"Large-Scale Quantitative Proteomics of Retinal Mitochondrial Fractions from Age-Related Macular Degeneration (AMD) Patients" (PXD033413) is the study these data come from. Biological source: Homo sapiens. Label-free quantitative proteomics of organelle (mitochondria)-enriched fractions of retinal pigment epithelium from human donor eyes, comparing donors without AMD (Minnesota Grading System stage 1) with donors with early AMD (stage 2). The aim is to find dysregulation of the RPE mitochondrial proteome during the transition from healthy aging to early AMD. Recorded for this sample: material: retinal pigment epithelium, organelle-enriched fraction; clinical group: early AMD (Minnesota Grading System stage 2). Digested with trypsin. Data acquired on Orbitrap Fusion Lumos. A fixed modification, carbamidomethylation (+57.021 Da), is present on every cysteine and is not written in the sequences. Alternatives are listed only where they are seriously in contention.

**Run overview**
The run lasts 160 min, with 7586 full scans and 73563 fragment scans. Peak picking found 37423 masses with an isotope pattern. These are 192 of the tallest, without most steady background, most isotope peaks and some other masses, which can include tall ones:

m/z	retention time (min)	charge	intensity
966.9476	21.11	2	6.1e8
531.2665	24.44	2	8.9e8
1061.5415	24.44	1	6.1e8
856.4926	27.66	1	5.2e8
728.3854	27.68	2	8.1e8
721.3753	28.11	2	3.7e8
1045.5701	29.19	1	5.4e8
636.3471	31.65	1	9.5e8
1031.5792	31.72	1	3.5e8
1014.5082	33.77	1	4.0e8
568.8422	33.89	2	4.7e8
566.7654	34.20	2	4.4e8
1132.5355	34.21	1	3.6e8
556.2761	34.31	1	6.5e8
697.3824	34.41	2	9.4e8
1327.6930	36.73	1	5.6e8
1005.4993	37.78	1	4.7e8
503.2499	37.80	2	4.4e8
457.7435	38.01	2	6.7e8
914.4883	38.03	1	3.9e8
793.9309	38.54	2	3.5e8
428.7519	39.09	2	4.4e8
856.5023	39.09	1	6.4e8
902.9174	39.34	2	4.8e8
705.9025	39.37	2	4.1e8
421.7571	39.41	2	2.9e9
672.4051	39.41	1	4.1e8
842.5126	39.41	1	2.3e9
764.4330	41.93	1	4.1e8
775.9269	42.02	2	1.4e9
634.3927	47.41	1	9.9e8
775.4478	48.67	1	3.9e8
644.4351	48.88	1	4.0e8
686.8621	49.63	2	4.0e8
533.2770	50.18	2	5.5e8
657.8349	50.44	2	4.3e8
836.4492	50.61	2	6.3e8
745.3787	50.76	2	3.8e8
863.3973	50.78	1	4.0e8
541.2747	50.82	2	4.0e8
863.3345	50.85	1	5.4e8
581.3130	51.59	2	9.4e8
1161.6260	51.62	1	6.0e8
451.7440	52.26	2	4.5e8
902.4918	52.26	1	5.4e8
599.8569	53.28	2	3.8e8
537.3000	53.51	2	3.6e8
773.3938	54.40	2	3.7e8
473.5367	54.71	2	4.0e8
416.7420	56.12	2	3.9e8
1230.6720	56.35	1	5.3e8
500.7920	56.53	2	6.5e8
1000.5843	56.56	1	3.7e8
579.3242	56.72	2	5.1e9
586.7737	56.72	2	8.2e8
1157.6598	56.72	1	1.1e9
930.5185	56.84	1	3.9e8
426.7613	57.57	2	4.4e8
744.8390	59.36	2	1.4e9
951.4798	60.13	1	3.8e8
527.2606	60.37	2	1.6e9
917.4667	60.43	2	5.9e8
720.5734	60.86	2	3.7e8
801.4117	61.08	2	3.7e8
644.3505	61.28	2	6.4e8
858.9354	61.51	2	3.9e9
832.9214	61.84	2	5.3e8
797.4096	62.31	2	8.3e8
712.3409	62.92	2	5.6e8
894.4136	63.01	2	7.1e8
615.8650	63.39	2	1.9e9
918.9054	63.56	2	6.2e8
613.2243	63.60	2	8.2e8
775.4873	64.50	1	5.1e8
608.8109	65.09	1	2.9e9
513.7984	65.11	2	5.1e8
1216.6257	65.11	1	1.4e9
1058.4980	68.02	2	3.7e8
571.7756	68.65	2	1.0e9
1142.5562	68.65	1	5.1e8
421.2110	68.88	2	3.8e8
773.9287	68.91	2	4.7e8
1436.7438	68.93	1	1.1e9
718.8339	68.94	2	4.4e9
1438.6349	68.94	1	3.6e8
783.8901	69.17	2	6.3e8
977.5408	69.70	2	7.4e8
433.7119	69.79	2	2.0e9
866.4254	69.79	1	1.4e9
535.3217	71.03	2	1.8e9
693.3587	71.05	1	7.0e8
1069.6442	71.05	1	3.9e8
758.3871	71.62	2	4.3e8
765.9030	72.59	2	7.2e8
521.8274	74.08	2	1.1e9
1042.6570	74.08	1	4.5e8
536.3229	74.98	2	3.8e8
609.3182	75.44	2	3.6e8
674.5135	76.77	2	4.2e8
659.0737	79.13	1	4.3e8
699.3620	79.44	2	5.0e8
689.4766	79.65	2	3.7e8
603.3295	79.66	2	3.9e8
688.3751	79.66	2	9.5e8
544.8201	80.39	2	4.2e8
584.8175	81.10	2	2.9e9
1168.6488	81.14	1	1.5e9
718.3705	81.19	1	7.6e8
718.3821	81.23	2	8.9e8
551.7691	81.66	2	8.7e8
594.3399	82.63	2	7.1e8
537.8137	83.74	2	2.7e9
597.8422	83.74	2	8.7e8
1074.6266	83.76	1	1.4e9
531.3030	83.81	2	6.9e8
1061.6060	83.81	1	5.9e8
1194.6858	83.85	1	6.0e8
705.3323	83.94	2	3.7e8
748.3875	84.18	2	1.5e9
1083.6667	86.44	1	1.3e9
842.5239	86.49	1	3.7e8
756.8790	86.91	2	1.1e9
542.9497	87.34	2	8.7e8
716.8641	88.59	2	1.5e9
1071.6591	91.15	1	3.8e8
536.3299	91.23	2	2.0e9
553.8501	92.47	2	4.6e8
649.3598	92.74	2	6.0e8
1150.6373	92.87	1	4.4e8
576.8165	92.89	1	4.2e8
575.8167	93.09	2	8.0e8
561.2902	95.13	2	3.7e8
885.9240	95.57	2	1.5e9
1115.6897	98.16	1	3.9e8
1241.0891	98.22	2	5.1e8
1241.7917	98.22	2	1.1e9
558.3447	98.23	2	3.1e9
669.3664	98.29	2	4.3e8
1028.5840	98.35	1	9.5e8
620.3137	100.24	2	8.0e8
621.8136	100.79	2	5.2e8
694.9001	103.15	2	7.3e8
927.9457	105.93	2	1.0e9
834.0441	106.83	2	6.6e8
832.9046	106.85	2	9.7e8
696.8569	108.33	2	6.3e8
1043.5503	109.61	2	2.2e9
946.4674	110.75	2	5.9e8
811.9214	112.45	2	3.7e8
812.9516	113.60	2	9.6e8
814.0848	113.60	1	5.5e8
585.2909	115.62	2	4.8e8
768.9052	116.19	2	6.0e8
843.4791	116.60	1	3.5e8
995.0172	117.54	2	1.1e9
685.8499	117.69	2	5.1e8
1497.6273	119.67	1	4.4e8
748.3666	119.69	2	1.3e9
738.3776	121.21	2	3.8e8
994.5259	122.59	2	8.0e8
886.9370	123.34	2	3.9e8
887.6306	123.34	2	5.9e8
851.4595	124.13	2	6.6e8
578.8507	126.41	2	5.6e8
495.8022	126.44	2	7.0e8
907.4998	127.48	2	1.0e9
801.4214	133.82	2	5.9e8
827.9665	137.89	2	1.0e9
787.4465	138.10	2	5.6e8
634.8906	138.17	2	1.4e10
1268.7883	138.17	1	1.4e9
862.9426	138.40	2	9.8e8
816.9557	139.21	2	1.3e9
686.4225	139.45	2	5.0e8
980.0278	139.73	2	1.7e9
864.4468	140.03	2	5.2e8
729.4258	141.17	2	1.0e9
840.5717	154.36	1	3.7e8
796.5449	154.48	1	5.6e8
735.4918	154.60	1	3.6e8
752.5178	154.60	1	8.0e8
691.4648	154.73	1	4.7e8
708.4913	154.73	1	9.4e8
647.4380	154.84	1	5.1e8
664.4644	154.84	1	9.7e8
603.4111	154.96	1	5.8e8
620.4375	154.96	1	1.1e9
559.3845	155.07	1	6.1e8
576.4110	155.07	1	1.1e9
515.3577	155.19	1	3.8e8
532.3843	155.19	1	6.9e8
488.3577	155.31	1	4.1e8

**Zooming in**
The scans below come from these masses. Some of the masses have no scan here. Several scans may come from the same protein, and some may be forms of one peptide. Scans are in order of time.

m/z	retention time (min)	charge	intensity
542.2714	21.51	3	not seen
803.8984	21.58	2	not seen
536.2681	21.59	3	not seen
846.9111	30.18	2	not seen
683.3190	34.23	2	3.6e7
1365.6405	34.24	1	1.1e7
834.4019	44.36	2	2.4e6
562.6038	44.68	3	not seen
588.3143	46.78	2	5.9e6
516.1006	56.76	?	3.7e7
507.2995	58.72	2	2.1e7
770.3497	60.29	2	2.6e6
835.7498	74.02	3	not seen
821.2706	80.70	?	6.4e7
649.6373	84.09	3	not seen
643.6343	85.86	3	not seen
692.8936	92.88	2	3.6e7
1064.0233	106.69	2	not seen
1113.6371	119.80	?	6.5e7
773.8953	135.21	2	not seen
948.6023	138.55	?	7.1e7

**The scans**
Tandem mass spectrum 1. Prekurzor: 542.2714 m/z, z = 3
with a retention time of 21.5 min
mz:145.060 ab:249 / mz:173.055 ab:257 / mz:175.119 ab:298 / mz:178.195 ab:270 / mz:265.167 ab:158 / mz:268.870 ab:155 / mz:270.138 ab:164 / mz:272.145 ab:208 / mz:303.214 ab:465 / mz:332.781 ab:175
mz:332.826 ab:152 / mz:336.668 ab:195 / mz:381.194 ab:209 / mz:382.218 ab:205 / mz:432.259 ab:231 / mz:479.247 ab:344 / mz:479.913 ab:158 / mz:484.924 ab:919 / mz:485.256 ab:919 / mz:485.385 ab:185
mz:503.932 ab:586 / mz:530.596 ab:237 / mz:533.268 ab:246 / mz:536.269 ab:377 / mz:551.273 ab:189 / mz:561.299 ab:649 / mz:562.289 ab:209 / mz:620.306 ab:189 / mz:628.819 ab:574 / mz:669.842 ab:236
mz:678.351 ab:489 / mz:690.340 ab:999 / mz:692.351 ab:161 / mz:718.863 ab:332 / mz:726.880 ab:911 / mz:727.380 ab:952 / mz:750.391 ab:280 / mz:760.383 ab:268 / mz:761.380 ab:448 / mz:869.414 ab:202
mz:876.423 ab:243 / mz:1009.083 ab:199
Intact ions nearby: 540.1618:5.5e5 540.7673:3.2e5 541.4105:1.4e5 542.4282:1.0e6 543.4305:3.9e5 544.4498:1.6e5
Peak assignments:
| m/z | ion |
|---|---|
| 145.060 | a2 |
| 173.055 | b2 |
| 175.119 | y1 |
| 272.145 | y4-H2O^2 |
| 303.214 | y2 |
| 336.668 | y5-H2O^2 |
| 381.194 | y6^2 |
| 382.218 | internal RPQ |
| 432.259 | y3 |
| 484.924 | y12^3 |
| 485.256 | y12^3 iso1 |
| 503.932 | y13^3 |
| 536.269 | prec-H2O^3 |
| 561.299 | y4 |
| 620.306 | y10-NH3^2 |
| 628.819 | y10^2 |
| 669.842 | y11-NH3^2 |
| 678.351 | y11^2 |
| 690.340 | y5 |
| 726.880 | y12^2 |
| 727.380 | y12^2 iso1 |
| 750.391 | b7 |
| 761.380 | y6 |
Candidates, best first:
1. DGPVRPQNAEEEKR: 99%

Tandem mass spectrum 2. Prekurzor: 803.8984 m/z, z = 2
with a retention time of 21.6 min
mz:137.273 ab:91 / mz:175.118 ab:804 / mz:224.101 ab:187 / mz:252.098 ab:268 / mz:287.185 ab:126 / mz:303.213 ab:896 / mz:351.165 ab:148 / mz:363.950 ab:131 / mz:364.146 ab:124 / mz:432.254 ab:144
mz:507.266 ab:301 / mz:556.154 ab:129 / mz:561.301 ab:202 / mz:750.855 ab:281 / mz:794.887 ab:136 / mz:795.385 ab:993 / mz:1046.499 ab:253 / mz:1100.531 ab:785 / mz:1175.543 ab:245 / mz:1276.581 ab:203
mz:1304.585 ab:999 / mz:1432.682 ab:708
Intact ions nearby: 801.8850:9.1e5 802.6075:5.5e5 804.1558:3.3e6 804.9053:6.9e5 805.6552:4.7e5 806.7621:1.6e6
Against scan 1, this peptide measures about 18.01 Da lighter. The peaks in common include scan 1's y1, y2, y3 and y4.
Peak assignments:
| m/z | ion |
|---|---|
| 175.118 | y1 |
| 224.101 | a3 |
| 252.098 | b3 |
| 303.213 | y2 |
| 351.165 | b4 |
| 432.254 | y3 |
| 507.266 | b5 |
| 561.301 | y4 |
| 794.887 | prec-H2O^2 |
| 795.385 | prec-NH3^2 |
| 1046.499 | b10 |
| 1100.531 | y9 |
| 1175.543 | b11 |
| 1276.581 | a12 |
| 1304.585 | b12 |
| 1432.682 | b13 |
Candidates, best first:
1. D(-18.01)GPVRPQNAEEEKR: 85%
2. another sequence or form: 15%

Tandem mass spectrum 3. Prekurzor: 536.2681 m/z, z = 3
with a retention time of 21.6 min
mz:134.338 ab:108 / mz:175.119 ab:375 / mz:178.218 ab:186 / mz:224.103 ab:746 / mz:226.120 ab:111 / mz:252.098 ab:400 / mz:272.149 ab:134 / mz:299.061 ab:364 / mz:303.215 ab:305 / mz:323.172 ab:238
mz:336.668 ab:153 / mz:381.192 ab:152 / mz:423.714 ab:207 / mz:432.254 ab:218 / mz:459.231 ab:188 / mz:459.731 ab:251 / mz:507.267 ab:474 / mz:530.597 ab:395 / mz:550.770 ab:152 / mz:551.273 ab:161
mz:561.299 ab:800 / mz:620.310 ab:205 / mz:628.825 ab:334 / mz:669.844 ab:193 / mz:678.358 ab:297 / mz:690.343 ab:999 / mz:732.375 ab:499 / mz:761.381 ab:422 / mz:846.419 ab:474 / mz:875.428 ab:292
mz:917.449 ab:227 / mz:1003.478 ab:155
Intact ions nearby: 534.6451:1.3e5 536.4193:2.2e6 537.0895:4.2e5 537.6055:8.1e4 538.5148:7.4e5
The same neutral mass as scan 2, at another charge and at about the same time. The peaks in common include scan 2's b3, b5, y1, y2, y3 and y4.
Peak assignments:
| m/z | ion |
|---|---|
| 175.119 | y1 |
| 224.103 | a3 |
| 226.120 | internal PQ |
| 252.098 | b3 |
| 272.149 | y4-H2O^2 |
| 303.215 | y2 |
| 336.668 | y5-H2O^2 |
| 381.192 | y6^2 |
| 423.714 | b8^2 |
| 432.254 | y3 |
| 459.231 | b9^2 |
| 507.267 | b5 |
| 530.597 | prec-NH3^3 |
| 550.770 | y9^2 |
| 551.273 | y9^2 iso1 |
| 561.299 | y4 |
| 620.310 | y10-NH3^2 |
| 628.825 | y10^2 |
| 669.844 | y11-NH3^2 |
| 678.358 | y11^2 |
| 690.343 | y5 |
| 732.375 | b7 |
| 761.381 | y6 |
| 846.419 | b8 |
| 875.428 | y7 |
| 917.449 | b9 |
| 1003.478 | y8 |
Candidates, best first:
1. D(-18.01)GPVRPQNAEEEKR: 85%
2. another sequence or form: 15%

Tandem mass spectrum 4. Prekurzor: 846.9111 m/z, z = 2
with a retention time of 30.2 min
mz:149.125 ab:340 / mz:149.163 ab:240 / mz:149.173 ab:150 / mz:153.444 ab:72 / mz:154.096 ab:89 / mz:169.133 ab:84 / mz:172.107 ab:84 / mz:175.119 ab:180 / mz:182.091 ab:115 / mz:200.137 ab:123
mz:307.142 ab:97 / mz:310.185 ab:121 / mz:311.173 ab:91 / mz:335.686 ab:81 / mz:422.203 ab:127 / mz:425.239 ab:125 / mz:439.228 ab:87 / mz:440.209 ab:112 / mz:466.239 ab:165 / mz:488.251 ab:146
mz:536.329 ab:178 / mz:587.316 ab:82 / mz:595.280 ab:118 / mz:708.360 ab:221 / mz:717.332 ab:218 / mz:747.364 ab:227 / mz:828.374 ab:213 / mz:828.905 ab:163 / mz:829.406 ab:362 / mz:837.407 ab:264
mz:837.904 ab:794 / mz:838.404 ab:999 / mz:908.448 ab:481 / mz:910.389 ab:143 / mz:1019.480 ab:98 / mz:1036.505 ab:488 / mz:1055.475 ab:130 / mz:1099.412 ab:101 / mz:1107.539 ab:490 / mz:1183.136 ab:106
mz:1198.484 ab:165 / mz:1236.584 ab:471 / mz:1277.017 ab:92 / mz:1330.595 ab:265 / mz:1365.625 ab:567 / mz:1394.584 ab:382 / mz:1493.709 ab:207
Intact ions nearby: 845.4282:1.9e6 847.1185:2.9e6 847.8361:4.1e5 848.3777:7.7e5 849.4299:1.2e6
Peak assignments:
| m/z | ion |
|---|---|
| 172.107 | a2 |
| 175.119 | y1 |
| 182.091 | b2-H2O |
| 200.137 | internal AK |
| 310.185 | b3-H2O |
| 311.173 | b3-NH3 |
| 439.228 | b4-H2O |
| 440.209 | b4-NH3 |
| 466.239 | y3 |
| 595.280 | y4 |
| 708.360 | y5 |
| 747.364 | y12^2 |
| 837.407 | y6 |
| 837.904 | prec-H2O^2 |
| 838.404 | prec-NH3^2 |
| 908.448 | y7 |
| 1019.480 | y8-NH3 |
| 1036.505 | y8 |
| 1107.539 | y9 |
| 1236.584 | y10 |
| 1365.625 | y11 |
| 1493.709 | y12 |
Candidates, best first:
1. QAKEEAQAEIEQYR: 99%

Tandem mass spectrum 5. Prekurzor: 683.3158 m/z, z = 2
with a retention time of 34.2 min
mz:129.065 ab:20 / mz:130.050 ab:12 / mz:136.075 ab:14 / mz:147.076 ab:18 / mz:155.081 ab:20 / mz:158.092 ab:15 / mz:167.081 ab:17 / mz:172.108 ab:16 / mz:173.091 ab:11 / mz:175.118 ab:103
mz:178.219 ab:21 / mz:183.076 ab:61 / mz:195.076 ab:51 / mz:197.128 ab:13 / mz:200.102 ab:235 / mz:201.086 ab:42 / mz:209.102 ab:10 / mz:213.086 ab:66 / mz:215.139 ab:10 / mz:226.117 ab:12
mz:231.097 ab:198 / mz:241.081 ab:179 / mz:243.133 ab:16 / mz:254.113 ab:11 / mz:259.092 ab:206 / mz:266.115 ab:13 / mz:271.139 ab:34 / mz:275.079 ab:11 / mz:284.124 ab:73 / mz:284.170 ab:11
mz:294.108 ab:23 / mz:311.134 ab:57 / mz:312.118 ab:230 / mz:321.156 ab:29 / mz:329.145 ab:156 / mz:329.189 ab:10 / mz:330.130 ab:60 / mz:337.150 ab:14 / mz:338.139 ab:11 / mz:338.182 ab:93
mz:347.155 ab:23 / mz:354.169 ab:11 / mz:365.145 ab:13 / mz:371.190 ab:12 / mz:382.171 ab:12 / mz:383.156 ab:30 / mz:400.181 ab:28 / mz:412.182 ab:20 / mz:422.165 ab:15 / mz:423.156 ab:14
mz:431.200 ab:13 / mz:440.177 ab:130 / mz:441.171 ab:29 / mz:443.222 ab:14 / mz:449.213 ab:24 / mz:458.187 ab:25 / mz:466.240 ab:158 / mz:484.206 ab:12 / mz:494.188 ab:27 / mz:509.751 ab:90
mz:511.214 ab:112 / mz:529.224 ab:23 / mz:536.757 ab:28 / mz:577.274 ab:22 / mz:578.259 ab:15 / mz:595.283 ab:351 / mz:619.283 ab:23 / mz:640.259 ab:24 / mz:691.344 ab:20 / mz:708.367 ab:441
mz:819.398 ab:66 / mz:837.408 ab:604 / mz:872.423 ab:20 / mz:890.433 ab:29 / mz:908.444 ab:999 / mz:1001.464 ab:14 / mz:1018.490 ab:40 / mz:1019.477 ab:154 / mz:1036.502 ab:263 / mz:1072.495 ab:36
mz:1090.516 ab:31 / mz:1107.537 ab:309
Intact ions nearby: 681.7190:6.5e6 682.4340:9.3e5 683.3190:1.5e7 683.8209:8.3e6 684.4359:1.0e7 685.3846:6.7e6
Relative to scan 4, this peptide measures about 327.19 Da lighter. Recurring here: that scan's y1, y3, y4, y5, y6, y7, y8 and y9.
Peak assignments:
| m/z | ion |
|---|---|
| 136.075 | imm Y |
| 158.092 | y1-NH3 |
| 172.108 | internal AQ-CO |
| 173.091 | internal EA-CO |
| 175.118 | y1 |
| 183.076 | internal EA-H2O |
| 200.102 | internal AQ |
| 201.086 | internal EA |
| 215.139 | internal EI-CO |
| 231.097 | a2 |
| 241.081 | b2-H2O |
| 243.133 | internal EI |
| 259.092 | b2 |
| 271.139 | internal AQA |
| 311.134 | internal EAQ-H2O |
| 312.118 | b3-H2O |
| 321.156 | y2-NH3 |
| 329.145 | internal EAQ |
| 330.130 | b3 |
| 338.182 | y2 |
| 371.190 | internal IEQ |
| 400.181 | internal EAQA |
| 440.177 | b4-H2O |
| 449.213 | y3-NH3 |
| 458.187 | b4 |
| 466.240 | y3 |
| 509.751 | y8-H2O^2 |
| 511.214 | b5-H2O |
| 529.224 | b5 |
| 577.274 | y4-H2O |
| 578.259 | y4-NH3 |
| 595.283 | y4 |
| 640.259 | b6-H2O |
| 691.344 | y5-NH3 |
| 708.367 | y5 |
| 819.398 | y6-H2O |
| 837.408 | y6 |
| 890.433 | y7-H2O |
| 908.444 | y7 |
| 1018.490 | y8-H2O |
| 1019.477 | y8-NH3 |
| 1036.502 | y8 |
| 1090.516 | y9-NH3 |
| 1107.537 | y9 |
Candidates, best first:
1. EEAQAEIEQYR: 99%

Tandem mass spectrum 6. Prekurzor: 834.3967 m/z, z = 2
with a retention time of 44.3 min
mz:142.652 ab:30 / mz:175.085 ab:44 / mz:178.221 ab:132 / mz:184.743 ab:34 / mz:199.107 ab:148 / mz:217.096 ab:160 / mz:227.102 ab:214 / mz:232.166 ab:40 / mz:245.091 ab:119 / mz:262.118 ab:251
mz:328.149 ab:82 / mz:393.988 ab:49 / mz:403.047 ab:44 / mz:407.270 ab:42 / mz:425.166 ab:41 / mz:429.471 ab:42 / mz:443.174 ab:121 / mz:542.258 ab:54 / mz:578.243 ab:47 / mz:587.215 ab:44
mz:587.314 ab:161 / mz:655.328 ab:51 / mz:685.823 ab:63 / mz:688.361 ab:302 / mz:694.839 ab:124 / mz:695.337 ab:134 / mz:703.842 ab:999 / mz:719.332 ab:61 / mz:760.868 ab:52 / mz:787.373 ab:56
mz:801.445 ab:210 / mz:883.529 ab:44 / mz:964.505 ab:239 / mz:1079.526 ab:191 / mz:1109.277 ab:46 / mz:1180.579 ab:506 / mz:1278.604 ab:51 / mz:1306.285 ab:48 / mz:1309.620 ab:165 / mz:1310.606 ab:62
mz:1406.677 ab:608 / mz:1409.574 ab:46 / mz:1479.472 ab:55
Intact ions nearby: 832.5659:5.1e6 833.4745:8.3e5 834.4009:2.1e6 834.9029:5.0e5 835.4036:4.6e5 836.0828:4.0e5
Peak assignments:
| m/z | ion |
|---|---|
| 199.107 | internal PE-CO |
| 227.102 | internal PE |
| 245.091 | b2-NH3 |
| 262.118 | b2 |
| 328.149 | internal PET |
| 443.174 | internal PETD |
| 587.314 | y6 |
| 688.361 | y7 |
| 694.839 | y13-H2O^2 |
| 695.337 | y13-NH3^2 |
| 703.842 | y13^2 |
| 760.868 | y14^2 |
| 801.445 | y8 |
| 964.505 | y9 |
| 1079.526 | y10 |
| 1180.579 | y11 |
| 1309.620 | y12 |
| 1406.677 | y13 |
Candidates, best first:
1. FNPETDYLTGTD(-18.01)GKK: 50%
2. FNPETDYLTGT(-18.01)DGKK: 20%
3. another sequence or form: 30%
Positional isomers that this scan does not fully resolve.

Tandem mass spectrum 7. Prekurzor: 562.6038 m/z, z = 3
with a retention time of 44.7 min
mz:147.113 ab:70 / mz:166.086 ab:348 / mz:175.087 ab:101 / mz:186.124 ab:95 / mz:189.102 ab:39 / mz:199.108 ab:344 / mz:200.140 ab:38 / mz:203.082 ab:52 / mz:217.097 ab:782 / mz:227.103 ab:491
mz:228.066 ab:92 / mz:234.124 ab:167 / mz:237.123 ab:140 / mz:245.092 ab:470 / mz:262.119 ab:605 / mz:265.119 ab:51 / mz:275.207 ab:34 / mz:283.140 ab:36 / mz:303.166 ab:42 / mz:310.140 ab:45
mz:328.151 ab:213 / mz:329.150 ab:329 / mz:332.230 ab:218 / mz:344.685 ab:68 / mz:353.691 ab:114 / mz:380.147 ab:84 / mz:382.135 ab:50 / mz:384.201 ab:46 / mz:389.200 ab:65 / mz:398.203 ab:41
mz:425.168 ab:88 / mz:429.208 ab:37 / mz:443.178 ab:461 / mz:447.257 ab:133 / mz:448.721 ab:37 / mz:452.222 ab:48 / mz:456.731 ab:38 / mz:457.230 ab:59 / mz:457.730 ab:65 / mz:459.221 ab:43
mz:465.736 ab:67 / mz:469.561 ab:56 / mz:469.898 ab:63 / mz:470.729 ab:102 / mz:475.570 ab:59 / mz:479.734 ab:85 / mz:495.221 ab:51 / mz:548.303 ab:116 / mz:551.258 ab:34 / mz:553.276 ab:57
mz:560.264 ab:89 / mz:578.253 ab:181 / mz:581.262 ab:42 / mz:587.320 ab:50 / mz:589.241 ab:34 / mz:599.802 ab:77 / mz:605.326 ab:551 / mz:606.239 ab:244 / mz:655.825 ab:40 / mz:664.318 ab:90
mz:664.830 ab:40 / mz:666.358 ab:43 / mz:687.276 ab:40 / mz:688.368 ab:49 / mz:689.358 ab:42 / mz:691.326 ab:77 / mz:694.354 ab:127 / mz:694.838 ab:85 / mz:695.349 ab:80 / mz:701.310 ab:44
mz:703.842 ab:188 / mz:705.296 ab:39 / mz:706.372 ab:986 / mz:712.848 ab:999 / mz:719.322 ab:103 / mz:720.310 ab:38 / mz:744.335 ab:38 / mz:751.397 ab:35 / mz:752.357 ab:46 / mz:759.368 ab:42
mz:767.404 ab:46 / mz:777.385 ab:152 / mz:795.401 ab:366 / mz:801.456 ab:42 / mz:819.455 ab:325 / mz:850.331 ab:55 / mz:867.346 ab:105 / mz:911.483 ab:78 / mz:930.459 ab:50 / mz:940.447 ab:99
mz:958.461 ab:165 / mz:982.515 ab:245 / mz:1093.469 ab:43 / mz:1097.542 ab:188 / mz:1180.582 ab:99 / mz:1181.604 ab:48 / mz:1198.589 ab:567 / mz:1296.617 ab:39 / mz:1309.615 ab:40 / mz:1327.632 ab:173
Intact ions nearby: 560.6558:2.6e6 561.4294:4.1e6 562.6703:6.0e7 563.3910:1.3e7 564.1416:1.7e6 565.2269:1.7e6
Peak assignments:
| m/z | ion |
|---|---|
| 147.113 | y1 |
| 186.124 | internal GK |
| 199.108 | internal PE-CO |
| 227.103 | internal PE |
| 234.124 | a2 |
| 245.092 | b2-NH3 |
| 262.119 | b2 |
| 275.207 | y2 |
| 303.166 | y6^2 |
| 310.140 | internal PET-H2O |
| 328.151 | internal PET |
| 332.230 | y3 |
| 344.685 | y7-H2O^2 |
| 353.691 | y7^2 |
| 380.147 | internal TDY |
| 443.178 | internal PETD |
| 447.257 | y4 |
| 475.570 | y13^3 |
| 548.303 | y5 |
| 587.320 | y6-H2O |
| 599.802 | y11^2 |
| 605.326 | y6 |
| 606.239 | internal PETDY |
| 664.318 | y12^2 |
| 688.368 | y7-H2O |
| 689.358 | y7-NH3 |
| 703.842 | y13-H2O^2 |
| 706.372 | y7 |
| 712.848 | y13^2 |
| 719.322 | internal PETDYL |
| 801.456 | y8-H2O |
| 819.455 | y8 |
| 850.331 | b7-NH3 |
| 867.346 | b7 |
| 982.515 | y9 |
| 1097.542 | y10 |
| 1180.582 | y11-H2O |
| 1198.589 | y11 |
| 1309.615 | y12-H2O |
| 1327.632 | y12 |
Candidates, best first:
1. FNPETDYLTGTDGKK: 99%
Looks chimeric with: AKHDELTYF/2 at m/z 562.27, with y1 166.086, b2 200.140, y2 329.150, b4 452.222, b6 694.354, b7 795.401, b8 958.461

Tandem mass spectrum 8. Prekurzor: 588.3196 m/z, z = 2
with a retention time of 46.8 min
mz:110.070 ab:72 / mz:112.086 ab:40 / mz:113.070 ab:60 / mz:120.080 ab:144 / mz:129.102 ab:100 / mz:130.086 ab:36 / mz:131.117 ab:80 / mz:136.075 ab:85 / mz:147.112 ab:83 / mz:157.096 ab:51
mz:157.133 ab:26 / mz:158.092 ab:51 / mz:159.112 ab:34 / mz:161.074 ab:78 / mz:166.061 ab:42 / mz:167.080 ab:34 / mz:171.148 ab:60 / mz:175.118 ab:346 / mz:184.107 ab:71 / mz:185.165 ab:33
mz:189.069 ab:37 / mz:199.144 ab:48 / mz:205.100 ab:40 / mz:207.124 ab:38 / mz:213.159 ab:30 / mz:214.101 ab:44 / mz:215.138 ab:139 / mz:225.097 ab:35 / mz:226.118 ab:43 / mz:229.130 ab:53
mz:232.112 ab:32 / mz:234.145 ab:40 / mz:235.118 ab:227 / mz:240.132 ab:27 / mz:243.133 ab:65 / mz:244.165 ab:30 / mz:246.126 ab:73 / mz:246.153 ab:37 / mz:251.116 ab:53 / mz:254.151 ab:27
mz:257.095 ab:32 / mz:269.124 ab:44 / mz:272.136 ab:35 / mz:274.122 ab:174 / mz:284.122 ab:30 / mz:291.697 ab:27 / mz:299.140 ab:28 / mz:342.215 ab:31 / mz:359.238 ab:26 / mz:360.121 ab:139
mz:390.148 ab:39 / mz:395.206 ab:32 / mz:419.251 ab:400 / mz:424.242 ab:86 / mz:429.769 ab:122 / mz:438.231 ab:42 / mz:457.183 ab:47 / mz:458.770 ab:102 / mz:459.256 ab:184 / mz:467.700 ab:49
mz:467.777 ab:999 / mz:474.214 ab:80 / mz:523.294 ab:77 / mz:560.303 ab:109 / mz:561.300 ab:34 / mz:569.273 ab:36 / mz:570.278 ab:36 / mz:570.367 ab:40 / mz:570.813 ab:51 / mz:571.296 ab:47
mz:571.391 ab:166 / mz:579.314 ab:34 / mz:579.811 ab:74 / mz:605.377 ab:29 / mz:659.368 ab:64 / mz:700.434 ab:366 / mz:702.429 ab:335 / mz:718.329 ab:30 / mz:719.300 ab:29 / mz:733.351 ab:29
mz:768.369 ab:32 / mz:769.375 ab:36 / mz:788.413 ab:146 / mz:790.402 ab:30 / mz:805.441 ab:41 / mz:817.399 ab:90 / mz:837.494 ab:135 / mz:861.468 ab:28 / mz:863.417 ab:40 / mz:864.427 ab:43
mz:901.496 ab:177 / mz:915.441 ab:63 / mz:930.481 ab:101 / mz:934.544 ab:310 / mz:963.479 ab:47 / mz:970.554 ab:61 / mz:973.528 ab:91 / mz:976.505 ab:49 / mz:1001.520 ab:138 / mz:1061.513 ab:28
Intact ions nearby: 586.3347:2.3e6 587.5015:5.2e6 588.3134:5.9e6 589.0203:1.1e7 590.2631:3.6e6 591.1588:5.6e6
Peak assignments:
| m/z | ion |
|---|---|
| 112.086 | imm R-NH3 |
| 120.080 | imm F |
| 158.092 | y1-NH3 |
| 161.074 | a2 |
| 175.118 | y1 |
| 189.069 | b2 |
| 229.130 | y2-NH3 |
| 246.153 | y2 |
| 342.215 | y3-NH3 |
| 359.238 | y3 |
| 429.769 | y7^2 |
| 457.183 | b4-NH3 |
| 474.214 | b4 |
| 579.314 | prec-H2O^2 |
| 579.811 | prec-NH3^2 |
| 605.377 | y5 |
| 702.429 | y6 |
| 718.329 | b6 |
| 817.399 | b7 |
| 930.481 | b8 |
| 970.554 | y8-NH3 |
| 973.528 | a9 |
| 1001.520 | b9 |
Candidates, best first:
1. GMERPFVLAR: 99%

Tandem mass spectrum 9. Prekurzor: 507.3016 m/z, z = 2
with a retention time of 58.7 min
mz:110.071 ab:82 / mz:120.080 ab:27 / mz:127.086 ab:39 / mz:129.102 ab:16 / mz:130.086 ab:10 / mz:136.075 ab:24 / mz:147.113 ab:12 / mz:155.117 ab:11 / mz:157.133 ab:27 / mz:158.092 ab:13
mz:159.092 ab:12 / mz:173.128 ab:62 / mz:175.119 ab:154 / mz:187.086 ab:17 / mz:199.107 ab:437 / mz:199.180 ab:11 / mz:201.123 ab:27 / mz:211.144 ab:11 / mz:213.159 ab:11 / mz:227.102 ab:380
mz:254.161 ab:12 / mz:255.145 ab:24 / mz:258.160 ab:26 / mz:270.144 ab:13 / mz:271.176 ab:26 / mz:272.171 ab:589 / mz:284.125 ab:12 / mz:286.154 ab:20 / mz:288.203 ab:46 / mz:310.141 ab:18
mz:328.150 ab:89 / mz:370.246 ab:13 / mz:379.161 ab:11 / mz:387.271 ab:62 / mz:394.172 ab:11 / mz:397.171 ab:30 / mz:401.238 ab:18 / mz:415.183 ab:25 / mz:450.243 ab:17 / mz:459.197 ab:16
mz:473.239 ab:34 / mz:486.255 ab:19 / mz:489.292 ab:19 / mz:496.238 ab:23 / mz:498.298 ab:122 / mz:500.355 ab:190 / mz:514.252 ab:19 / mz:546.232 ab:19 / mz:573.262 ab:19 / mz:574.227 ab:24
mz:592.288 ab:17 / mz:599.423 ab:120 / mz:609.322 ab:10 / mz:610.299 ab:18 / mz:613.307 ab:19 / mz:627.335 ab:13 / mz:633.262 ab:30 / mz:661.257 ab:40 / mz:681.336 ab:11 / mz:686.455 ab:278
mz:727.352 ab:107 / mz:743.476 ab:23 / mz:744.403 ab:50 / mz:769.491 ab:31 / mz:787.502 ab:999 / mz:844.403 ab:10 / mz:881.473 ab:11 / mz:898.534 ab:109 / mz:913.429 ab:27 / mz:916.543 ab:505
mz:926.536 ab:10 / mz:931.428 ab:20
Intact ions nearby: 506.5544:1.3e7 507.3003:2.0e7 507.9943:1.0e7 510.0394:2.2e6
Peak assignments:
| m/z | ion |
|---|---|
| 158.092 | y1-NH3 |
| 175.119 | y1 |
| 199.107 | a2 |
| 213.159 | internal VL |
| 227.102 | b2 |
| 271.176 | y2-NH3 |
| 288.203 | y2 |
| 310.141 | b3-H2O |
| 328.150 | b3 |
| 370.246 | y3-NH3 |
| 387.271 | y3 |
| 397.171 | b4-H2O |
| 401.238 | internal TSVL |
| 415.183 | b4 |
| 486.255 | a5 |
| 496.238 | b5-H2O |
| 498.298 | prec-H2O^2 |
| 500.355 | y4 |
| 514.252 | b5 |
| 599.423 | y5 |
| 609.322 | b6-H2O |
| 627.335 | b6 |
| 686.455 | y6 |
| 769.491 | y7-H2O |
| 787.502 | y7 |
| 898.534 | y8-H2O |
| 916.543 | y8 |
Candidates, best first:
1. PETSVLVLR: 99%

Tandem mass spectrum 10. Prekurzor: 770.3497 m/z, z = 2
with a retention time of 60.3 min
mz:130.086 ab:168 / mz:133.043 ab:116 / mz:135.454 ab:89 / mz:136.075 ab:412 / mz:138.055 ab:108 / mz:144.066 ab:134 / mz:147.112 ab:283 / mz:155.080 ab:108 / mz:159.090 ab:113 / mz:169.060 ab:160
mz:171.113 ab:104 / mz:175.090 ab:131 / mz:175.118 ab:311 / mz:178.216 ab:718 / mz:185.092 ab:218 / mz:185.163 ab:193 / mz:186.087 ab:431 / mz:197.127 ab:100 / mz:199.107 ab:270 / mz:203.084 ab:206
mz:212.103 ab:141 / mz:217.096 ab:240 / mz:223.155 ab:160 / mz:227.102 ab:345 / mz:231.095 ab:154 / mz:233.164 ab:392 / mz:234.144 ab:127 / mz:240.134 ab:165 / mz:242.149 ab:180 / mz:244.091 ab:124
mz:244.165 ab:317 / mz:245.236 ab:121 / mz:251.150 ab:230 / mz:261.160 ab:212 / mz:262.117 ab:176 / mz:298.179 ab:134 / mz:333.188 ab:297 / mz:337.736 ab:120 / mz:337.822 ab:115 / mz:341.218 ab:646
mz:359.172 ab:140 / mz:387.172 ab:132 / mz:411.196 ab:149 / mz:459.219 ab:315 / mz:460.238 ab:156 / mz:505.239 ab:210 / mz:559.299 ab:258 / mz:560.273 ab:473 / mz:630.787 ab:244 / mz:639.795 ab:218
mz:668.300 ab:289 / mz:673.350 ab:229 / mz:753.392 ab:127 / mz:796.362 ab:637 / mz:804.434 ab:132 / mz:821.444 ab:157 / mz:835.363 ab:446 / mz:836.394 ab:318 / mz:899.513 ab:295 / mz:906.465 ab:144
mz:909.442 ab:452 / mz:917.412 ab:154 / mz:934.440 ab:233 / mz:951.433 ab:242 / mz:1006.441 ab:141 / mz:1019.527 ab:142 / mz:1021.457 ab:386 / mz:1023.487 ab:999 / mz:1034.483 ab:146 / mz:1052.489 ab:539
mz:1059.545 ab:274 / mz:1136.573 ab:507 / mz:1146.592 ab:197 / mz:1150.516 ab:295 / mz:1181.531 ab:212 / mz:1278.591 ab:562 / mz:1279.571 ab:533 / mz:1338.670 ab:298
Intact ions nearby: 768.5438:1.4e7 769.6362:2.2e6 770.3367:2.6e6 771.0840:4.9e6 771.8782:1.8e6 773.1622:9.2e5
Relative to scan 7, this peptide measures about 146.10 Da lighter. Recurring here: scan 7's b2 and y1. Moved by the same mass: that scan's y6 to 459.219 (y5 here), y7 to 560.273 (y6 here), y8 to 673.350 (y7 here), y10 to 951.433 (y9 here), y11 to 1052.489 (y10 here).
Peak assignments:
| m/z | ion |
|---|---|
| 130.086 | y1-NH3 |
| 136.075 | imm Y |
| 147.112 | y1 |
| 262.117 | b2 |
| 359.172 | b3 |
| 459.219 | y5 |
| 560.273 | y6 |
| 630.787 | y12-H2O^2 |
| 639.795 | y12^2 |
| 673.350 | y7 |
| 951.433 | y9 |
| 1034.483 | y10-H2O |
| 1052.489 | y10 |
| 1181.531 | y11 |
| 1278.591 | y12 |
Candidates, best first:
1. FNPETDYLTGTD(-18.01)GK: 60%
2. FNPETDYLTGT(-18.01)DGK: 25%
3. another sequence or form: 15%
Positional isomers that this scan does not fully resolve.

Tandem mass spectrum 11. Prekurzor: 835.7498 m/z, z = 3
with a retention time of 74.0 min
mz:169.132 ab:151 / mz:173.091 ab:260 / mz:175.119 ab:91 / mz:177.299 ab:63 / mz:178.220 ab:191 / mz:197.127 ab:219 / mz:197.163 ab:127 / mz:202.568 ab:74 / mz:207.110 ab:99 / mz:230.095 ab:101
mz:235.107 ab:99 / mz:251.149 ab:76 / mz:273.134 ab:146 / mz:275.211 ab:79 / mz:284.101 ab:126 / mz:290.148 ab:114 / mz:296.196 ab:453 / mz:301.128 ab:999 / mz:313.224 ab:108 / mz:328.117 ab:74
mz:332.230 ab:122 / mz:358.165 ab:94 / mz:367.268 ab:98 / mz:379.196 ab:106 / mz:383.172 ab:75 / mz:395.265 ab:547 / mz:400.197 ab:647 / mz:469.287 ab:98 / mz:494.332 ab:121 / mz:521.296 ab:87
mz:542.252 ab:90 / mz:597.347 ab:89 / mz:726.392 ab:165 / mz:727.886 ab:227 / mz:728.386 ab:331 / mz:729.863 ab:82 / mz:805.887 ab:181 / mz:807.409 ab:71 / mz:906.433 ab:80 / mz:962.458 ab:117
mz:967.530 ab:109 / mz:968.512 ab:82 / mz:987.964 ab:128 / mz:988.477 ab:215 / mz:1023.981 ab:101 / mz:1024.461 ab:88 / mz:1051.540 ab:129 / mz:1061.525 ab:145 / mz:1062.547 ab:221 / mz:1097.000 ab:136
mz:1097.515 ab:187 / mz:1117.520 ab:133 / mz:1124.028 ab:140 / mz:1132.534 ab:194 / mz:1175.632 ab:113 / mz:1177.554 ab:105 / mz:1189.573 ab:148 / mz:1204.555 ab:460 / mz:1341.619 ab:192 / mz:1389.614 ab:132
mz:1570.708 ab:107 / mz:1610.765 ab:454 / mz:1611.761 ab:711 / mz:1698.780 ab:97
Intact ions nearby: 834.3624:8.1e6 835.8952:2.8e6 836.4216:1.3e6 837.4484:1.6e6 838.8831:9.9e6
Peak assignments:
| m/z | ion |
|---|---|
| 275.211 | y2 |
| 290.148 | internal AFA |
| 296.196 | b3-NH3 |
| 313.224 | b3 |
| 332.230 | y3 |
| 469.287 | y4 |
| 597.347 | y5 |
| 726.392 | y6 |
| 906.433 | y15^2 |
| 987.964 | y16^2 |
| 988.477 | y8 |
| 1051.540 | b9 |
| 1097.000 | y18^2 |
| 1117.520 | y9 |
| 1124.028 | y19-NH3^2 |
| 1132.534 | y19^2 |
| 1204.555 | y10 |
| 1341.619 | y11 |
| 1698.780 | y14 |
Candidates, best first:
1. KLAFAYLEDLHSEFDEQHGKK: 99%

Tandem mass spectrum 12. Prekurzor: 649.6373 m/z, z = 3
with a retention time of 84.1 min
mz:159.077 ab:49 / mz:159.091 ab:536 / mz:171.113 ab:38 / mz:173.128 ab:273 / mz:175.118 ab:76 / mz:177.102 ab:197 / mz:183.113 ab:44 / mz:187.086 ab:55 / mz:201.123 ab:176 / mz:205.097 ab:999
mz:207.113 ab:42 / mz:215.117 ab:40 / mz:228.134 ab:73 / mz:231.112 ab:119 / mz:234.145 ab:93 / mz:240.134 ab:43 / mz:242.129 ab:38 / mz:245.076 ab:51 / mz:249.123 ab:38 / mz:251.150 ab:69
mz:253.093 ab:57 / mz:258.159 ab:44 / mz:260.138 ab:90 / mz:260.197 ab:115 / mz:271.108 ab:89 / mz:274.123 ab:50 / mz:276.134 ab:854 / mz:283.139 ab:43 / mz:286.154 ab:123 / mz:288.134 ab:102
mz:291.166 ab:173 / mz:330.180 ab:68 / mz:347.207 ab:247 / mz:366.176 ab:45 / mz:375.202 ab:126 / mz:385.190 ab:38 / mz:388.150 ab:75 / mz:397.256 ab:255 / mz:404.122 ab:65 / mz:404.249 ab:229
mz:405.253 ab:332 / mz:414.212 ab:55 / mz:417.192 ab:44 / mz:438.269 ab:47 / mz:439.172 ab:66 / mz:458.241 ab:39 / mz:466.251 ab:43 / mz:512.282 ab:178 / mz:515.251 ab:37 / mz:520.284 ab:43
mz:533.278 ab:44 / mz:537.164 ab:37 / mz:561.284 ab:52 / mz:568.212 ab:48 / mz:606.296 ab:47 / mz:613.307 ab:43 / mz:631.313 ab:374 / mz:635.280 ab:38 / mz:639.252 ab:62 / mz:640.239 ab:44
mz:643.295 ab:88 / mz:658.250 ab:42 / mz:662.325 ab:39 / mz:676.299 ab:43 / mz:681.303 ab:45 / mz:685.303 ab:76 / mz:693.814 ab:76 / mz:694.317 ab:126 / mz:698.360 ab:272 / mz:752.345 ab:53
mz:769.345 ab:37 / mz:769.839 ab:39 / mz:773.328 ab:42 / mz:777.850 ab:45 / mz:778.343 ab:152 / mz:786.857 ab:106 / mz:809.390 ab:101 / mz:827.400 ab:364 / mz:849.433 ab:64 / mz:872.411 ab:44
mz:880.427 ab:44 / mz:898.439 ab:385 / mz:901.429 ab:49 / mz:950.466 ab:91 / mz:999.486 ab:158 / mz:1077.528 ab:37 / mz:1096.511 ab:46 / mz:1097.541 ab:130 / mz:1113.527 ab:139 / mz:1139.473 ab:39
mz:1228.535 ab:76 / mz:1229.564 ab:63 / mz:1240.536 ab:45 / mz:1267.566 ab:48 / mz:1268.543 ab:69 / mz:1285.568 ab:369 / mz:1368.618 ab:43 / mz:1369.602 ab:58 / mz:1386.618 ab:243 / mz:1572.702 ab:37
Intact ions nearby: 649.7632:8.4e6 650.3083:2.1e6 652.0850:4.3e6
Peak assignments:
| m/z | ion |
|---|---|
| 159.077 | internal TG |
| 159.091 | imm W |
| 171.113 | internal AV |
| 177.102 | a2 |
| 187.086 | b2-H2O |
| 205.097 | b2 |
| 228.134 | internal GAV |
| 251.150 | internal HL |
| 253.093 | internal DH |
| 258.159 | internal VW-CO |
| 260.138 | internal WT-CO |
| 260.197 | y2 |
| 276.134 | b3 |
| 286.154 | internal VW |
| 288.134 | internal WT |
| 347.207 | a4 |
| 366.176 | internal DHL |
| 375.202 | b4 |
| 397.256 | y3 |
| 414.212 | internal GAVW |
| 439.172 | internal WDH |
| 458.241 | internal AVWT |
| 512.282 | y4 |
| 561.284 | b5 |
| 568.212 | internal EWDH |
| 643.295 | y11^2 |
| 662.325 | b6 |
| 685.303 | y12-NH3^2 |
| 693.814 | y12^2 |
| 694.317 | y12^2 iso1 |
| 698.360 | y5 |
| 777.850 | y13-H2O^2 |
| 778.343 | y13-NH3^2 |
| 786.857 | y13^2 |
| 809.390 | y6-H2O |
| 827.400 | y6 |
| 880.427 | y7-H2O |
| 898.439 | y7 |
| 999.486 | y8 |
| 1096.511 | y9-NH3 |
| 1113.527 | y9 |
| 1267.566 | y11-H2O |
| 1268.543 | y11-NH3 |
| 1285.568 | y11 |
| 1368.618 | y12-H2O |
| 1369.602 | y12-NH3 |
| 1386.618 | y12 |
| 1572.702 | y13 |
Candidates, best first:
1. FGAVWTGDNTAEWDHLK: 99%

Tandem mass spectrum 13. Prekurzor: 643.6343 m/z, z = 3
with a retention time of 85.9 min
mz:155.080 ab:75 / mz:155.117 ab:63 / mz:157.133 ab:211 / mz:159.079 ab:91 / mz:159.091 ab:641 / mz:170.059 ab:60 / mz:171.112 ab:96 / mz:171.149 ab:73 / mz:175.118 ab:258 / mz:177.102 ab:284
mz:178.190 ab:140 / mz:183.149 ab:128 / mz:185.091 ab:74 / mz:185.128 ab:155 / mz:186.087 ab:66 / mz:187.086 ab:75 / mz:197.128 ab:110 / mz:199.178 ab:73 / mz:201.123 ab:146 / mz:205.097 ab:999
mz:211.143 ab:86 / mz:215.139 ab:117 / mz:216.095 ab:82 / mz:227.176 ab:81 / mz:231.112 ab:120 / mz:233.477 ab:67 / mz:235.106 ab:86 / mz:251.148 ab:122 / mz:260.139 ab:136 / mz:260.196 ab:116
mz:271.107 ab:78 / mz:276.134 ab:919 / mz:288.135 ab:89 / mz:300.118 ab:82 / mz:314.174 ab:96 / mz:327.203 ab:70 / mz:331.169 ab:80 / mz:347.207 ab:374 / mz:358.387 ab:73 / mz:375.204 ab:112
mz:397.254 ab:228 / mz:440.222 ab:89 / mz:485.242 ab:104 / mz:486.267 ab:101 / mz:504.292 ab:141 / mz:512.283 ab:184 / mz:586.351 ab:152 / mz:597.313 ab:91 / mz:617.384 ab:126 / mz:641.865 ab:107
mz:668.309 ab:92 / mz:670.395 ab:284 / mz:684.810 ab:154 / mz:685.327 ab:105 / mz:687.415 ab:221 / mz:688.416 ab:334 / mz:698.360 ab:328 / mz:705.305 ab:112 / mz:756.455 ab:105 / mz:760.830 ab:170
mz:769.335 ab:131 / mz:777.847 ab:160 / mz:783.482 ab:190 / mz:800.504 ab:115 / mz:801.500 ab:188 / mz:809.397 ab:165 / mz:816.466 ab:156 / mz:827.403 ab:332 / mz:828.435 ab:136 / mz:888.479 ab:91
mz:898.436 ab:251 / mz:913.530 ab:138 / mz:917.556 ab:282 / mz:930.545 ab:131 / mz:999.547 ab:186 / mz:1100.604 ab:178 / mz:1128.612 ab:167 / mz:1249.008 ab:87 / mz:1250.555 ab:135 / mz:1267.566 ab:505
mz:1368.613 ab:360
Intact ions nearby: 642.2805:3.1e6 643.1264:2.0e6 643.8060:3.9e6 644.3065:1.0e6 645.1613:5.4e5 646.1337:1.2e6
Against scan 12, this peptide measures about 18.01 Da lighter. Shared peaks include that scan's b3, b4, y2, y3, y4, y5, y6 and y7. Shifted by that mass, divided by the ion's charge: scan 12's y11 to 1267.566, y12 to 1368.613, y12^2 to 684.810, y13^2 to 777.847.
Peak assignments:
| m/z | ion |
|---|---|
| 159.091 | imm W |
| 171.112 | internal AV |
| 177.102 | a2 |
| 187.086 | b2-H2O |
| 205.097 | b2 |
| 216.095 | internal NT |
| 251.148 | internal HL |
| 260.139 | internal WT-CO |
| 260.196 | y2 |
| 276.134 | b3 |
| 288.135 | internal WT |
| 347.207 | a4 |
| 375.204 | b4 |
| 397.254 | y3 |
| 512.283 | y4 |
| 684.810 | y12^2 |
| 698.360 | y5 |
| 769.335 | y13-NH3^2 |
| 777.847 | y13^2 |
| 809.397 | y6-H2O |
| 827.403 | y6 |
| 898.436 | y7 |
| 1267.566 | y11 |
| 1368.613 | y12 |
Candidates, best first:
1. FGAVWTGD(-18.01)NTAEWDHLK: 60%
2. FGAVWTGDNT(-18.01)AEWDHLK: 25%
3. another sequence or form: 15%
Positional isomers that this scan does not fully resolve.

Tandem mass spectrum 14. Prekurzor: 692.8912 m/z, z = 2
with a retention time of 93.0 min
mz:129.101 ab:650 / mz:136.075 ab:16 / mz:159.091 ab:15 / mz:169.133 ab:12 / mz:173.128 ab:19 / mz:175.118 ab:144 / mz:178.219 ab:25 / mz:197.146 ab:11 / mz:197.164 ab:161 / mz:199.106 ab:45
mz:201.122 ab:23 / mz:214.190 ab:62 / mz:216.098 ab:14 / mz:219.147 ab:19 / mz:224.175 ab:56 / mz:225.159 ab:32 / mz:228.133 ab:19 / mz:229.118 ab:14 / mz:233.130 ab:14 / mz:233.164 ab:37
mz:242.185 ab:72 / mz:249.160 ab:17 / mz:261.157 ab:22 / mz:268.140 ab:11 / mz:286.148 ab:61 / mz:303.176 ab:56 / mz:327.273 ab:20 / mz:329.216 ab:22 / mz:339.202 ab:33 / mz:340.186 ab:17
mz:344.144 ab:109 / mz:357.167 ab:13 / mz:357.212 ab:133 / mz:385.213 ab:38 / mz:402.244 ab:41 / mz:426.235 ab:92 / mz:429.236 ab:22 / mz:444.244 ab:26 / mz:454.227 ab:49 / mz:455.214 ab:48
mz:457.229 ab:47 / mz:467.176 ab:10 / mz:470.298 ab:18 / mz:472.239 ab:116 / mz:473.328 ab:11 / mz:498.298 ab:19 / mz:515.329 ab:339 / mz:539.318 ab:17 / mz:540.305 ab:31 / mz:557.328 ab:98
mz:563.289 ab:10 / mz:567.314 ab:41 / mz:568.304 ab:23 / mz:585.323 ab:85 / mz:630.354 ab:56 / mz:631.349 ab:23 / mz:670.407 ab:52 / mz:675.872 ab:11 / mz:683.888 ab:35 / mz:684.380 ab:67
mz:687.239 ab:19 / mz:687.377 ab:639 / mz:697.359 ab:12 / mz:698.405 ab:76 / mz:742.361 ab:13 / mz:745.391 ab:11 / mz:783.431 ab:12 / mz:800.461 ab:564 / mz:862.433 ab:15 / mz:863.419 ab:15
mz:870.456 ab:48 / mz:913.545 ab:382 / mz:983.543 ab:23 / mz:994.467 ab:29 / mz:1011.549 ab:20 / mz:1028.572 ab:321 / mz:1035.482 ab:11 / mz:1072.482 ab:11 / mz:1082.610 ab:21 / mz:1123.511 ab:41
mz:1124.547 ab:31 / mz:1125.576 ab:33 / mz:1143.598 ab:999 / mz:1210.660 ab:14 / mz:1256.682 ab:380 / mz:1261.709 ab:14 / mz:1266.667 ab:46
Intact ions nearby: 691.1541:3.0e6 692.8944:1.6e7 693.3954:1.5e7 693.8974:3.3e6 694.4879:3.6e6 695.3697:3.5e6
Peak assignments:
| m/z | ion |
|---|---|
| 175.118 | y1 |
| 201.122 | internal ID-CO |
| 214.190 | a2 |
| 224.175 | b2-H2O |
| 225.159 | b2-NH3 |
| 228.133 | internal VQ |
| 229.118 | internal ID |
| 242.185 | b2 |
| 286.148 | y2-NH3 |
| 303.176 | y2 |
| 329.216 | a3 |
| 339.202 | b3-H2O |
| 340.186 | b3-NH3 |
| 344.144 | internal IDD |
| 357.212 | b3 |
| 402.244 | y3 |
| 444.244 | a4 |
| 454.227 | b4-H2O |
| 455.214 | b4-NH3 |
| 457.229 | internal IDDL |
| 472.239 | b4 |
| 498.298 | y4-NH3 |
| 515.329 | y4 |
| 557.328 | a5 |
| 567.314 | b5-H2O |
| 585.323 | b5 |
| 630.354 | y5 |
| 670.407 | a6 |
| 683.888 | prec-H2O^2 |
| 684.380 | prec-NH3^2 |
| 687.377 | y6 |
| 698.405 | b6 |
| 783.431 | y7-NH3 |
| 800.461 | y7 |
| 870.456 | b8 |
| 913.545 | y8 |
| 983.543 | b9 |
| 1011.549 | y9-NH3 |
| 1028.572 | y9 |
| 1082.610 | b10 |
| 1143.598 | y10 |
| 1210.660 | b11 |
| 1256.682 | y11 |
Candidates, best first:
1. KIDDLIGDLVQR: 99%

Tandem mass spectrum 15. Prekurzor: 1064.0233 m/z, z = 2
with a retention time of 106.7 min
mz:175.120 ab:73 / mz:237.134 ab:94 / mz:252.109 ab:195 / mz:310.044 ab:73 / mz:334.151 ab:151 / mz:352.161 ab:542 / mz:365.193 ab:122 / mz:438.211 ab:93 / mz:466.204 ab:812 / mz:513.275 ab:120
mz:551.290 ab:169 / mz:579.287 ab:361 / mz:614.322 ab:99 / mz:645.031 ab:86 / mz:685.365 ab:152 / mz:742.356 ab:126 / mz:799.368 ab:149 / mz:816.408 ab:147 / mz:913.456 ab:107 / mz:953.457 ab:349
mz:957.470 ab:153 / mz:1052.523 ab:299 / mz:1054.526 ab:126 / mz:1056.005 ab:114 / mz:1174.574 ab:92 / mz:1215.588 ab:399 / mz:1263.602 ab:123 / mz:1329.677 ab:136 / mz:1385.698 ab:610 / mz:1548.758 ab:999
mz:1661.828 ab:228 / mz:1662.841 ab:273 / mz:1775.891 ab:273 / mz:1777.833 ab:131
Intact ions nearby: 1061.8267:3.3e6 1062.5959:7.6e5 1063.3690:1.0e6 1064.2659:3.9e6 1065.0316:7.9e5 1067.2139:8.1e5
Peak assignments:
| m/z | ion |
|---|---|
| 175.120 | y1 |
| 237.134 | internal VH |
| 252.109 | internal HN |
| 334.151 | b3-H2O |
| 352.161 | b3 |
| 365.193 | internal HNI |
| 438.211 | a4 |
| 466.204 | b4 |
| 513.275 | y5 |
| 551.290 | a5 |
| 579.287 | b5 |
| 614.322 | y6 |
| 685.365 | y7 |
| 742.356 | b6 |
| 799.368 | b7 |
| 816.408 | y8 |
| 953.457 | y9 |
| 1052.523 | y10 |
| 1174.574 | b10 |
| 1215.588 | y11 |
| 1385.698 | y13 |
| 1548.758 | y14 |
| 1661.828 | y15 |
| 1662.841 | y15 iso1 |
| 1775.891 | y16 |
Candidates, best first:
1. DVHNIYGLYVHMATAD(-18.01)GLR: 80%
2. another sequence or form: 20%

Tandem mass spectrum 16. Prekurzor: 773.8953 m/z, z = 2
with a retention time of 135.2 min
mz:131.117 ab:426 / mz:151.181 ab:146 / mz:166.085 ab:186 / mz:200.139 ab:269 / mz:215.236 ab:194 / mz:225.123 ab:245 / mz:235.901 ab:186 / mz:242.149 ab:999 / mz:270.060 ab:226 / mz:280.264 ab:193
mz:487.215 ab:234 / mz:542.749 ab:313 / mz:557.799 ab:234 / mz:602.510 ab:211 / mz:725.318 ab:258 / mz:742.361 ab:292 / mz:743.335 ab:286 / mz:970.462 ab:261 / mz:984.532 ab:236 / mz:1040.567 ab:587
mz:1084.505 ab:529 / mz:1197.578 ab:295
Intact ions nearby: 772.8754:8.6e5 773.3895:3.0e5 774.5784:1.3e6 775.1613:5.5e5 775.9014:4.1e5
Peak assignments:
| m/z | ion |
|---|---|
| 166.085 | y1 |
| 542.749 | b9^2 |
| 725.318 | b6-NH3 |
| 742.361 | b6 |
| 970.462 | b8 |
| 1084.505 | b9 |
| 1197.578 | b10 |
Candidates, best first:
1. QNRDEVLDNLLAF: 85%
2. another sequence or form: 15%

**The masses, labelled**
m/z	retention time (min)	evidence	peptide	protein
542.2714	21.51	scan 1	DGPVRPQNAEEEKR	SLC39A7
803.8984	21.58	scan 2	D(-18.01)GPVRPQNAEEEKR	SLC39A7
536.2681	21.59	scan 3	D(-18.01)GPVRPQNAEEEKR	SLC39A7
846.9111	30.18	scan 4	QAKEEAQAEIEQYR	ATP6V1G1
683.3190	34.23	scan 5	EEAQAEIEQYR	ATP6V1G1
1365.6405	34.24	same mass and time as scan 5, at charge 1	EEAQAEIEQYR	ATP6V1G1
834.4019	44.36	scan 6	FNPETDYLTGTD(-18.01)GKK (only a guess)	ACO2, if the peptide is right
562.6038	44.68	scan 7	FNPETDYLTGTDGKK	ACO2
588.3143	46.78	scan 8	GMERPFVLAR	GANAB
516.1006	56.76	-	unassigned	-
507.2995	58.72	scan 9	PETSVLVLR	GANAB
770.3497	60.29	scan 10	FNPETDYLTGTD(-18.01)GK (site uncertain)	ACO2
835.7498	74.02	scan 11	KLAFAYLEDLHSEFDEQHGKK	SEC22B
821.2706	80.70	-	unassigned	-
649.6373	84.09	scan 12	FGAVWTGDNTAEWDHLK	GANAB
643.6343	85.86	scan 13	FGAVWTGD(-18.01)NTAEWDHLK (site uncertain)	GANAB
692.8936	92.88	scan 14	KIDDLIGDLVQR	ENPP4
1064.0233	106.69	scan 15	DVHNIYGLYVHMATAD(-18.01)GLR (uncertain)	GANAB, if the peptide is right
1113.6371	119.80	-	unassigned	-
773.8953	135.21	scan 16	QNRDEVLDNLLAF	ATP6V1G1
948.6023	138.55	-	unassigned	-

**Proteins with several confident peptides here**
- Scans 4, 5 and 16: 3 peptides of V-type proton ATPase subunit G 1 (ATP6V1G1, O75348). These scans cover residues 35-48 and 90-102 of its 118 residues.
- Scans 7 and 10: 2 peptides of Aconitate hydratase, mitochondrial (ACO2, Q99798). These scans cover residues 507-521 of its 780 residues. Scan 6 may belong here too.
- Scans 8, 9, 12 and 13: 3 peptides of Neutral alpha-glucosidase AB (GANAB, Q14697). These scans cover residues 593-602, 611-627 and 921-929 of its 944 residues. Scan 15 may belong here too.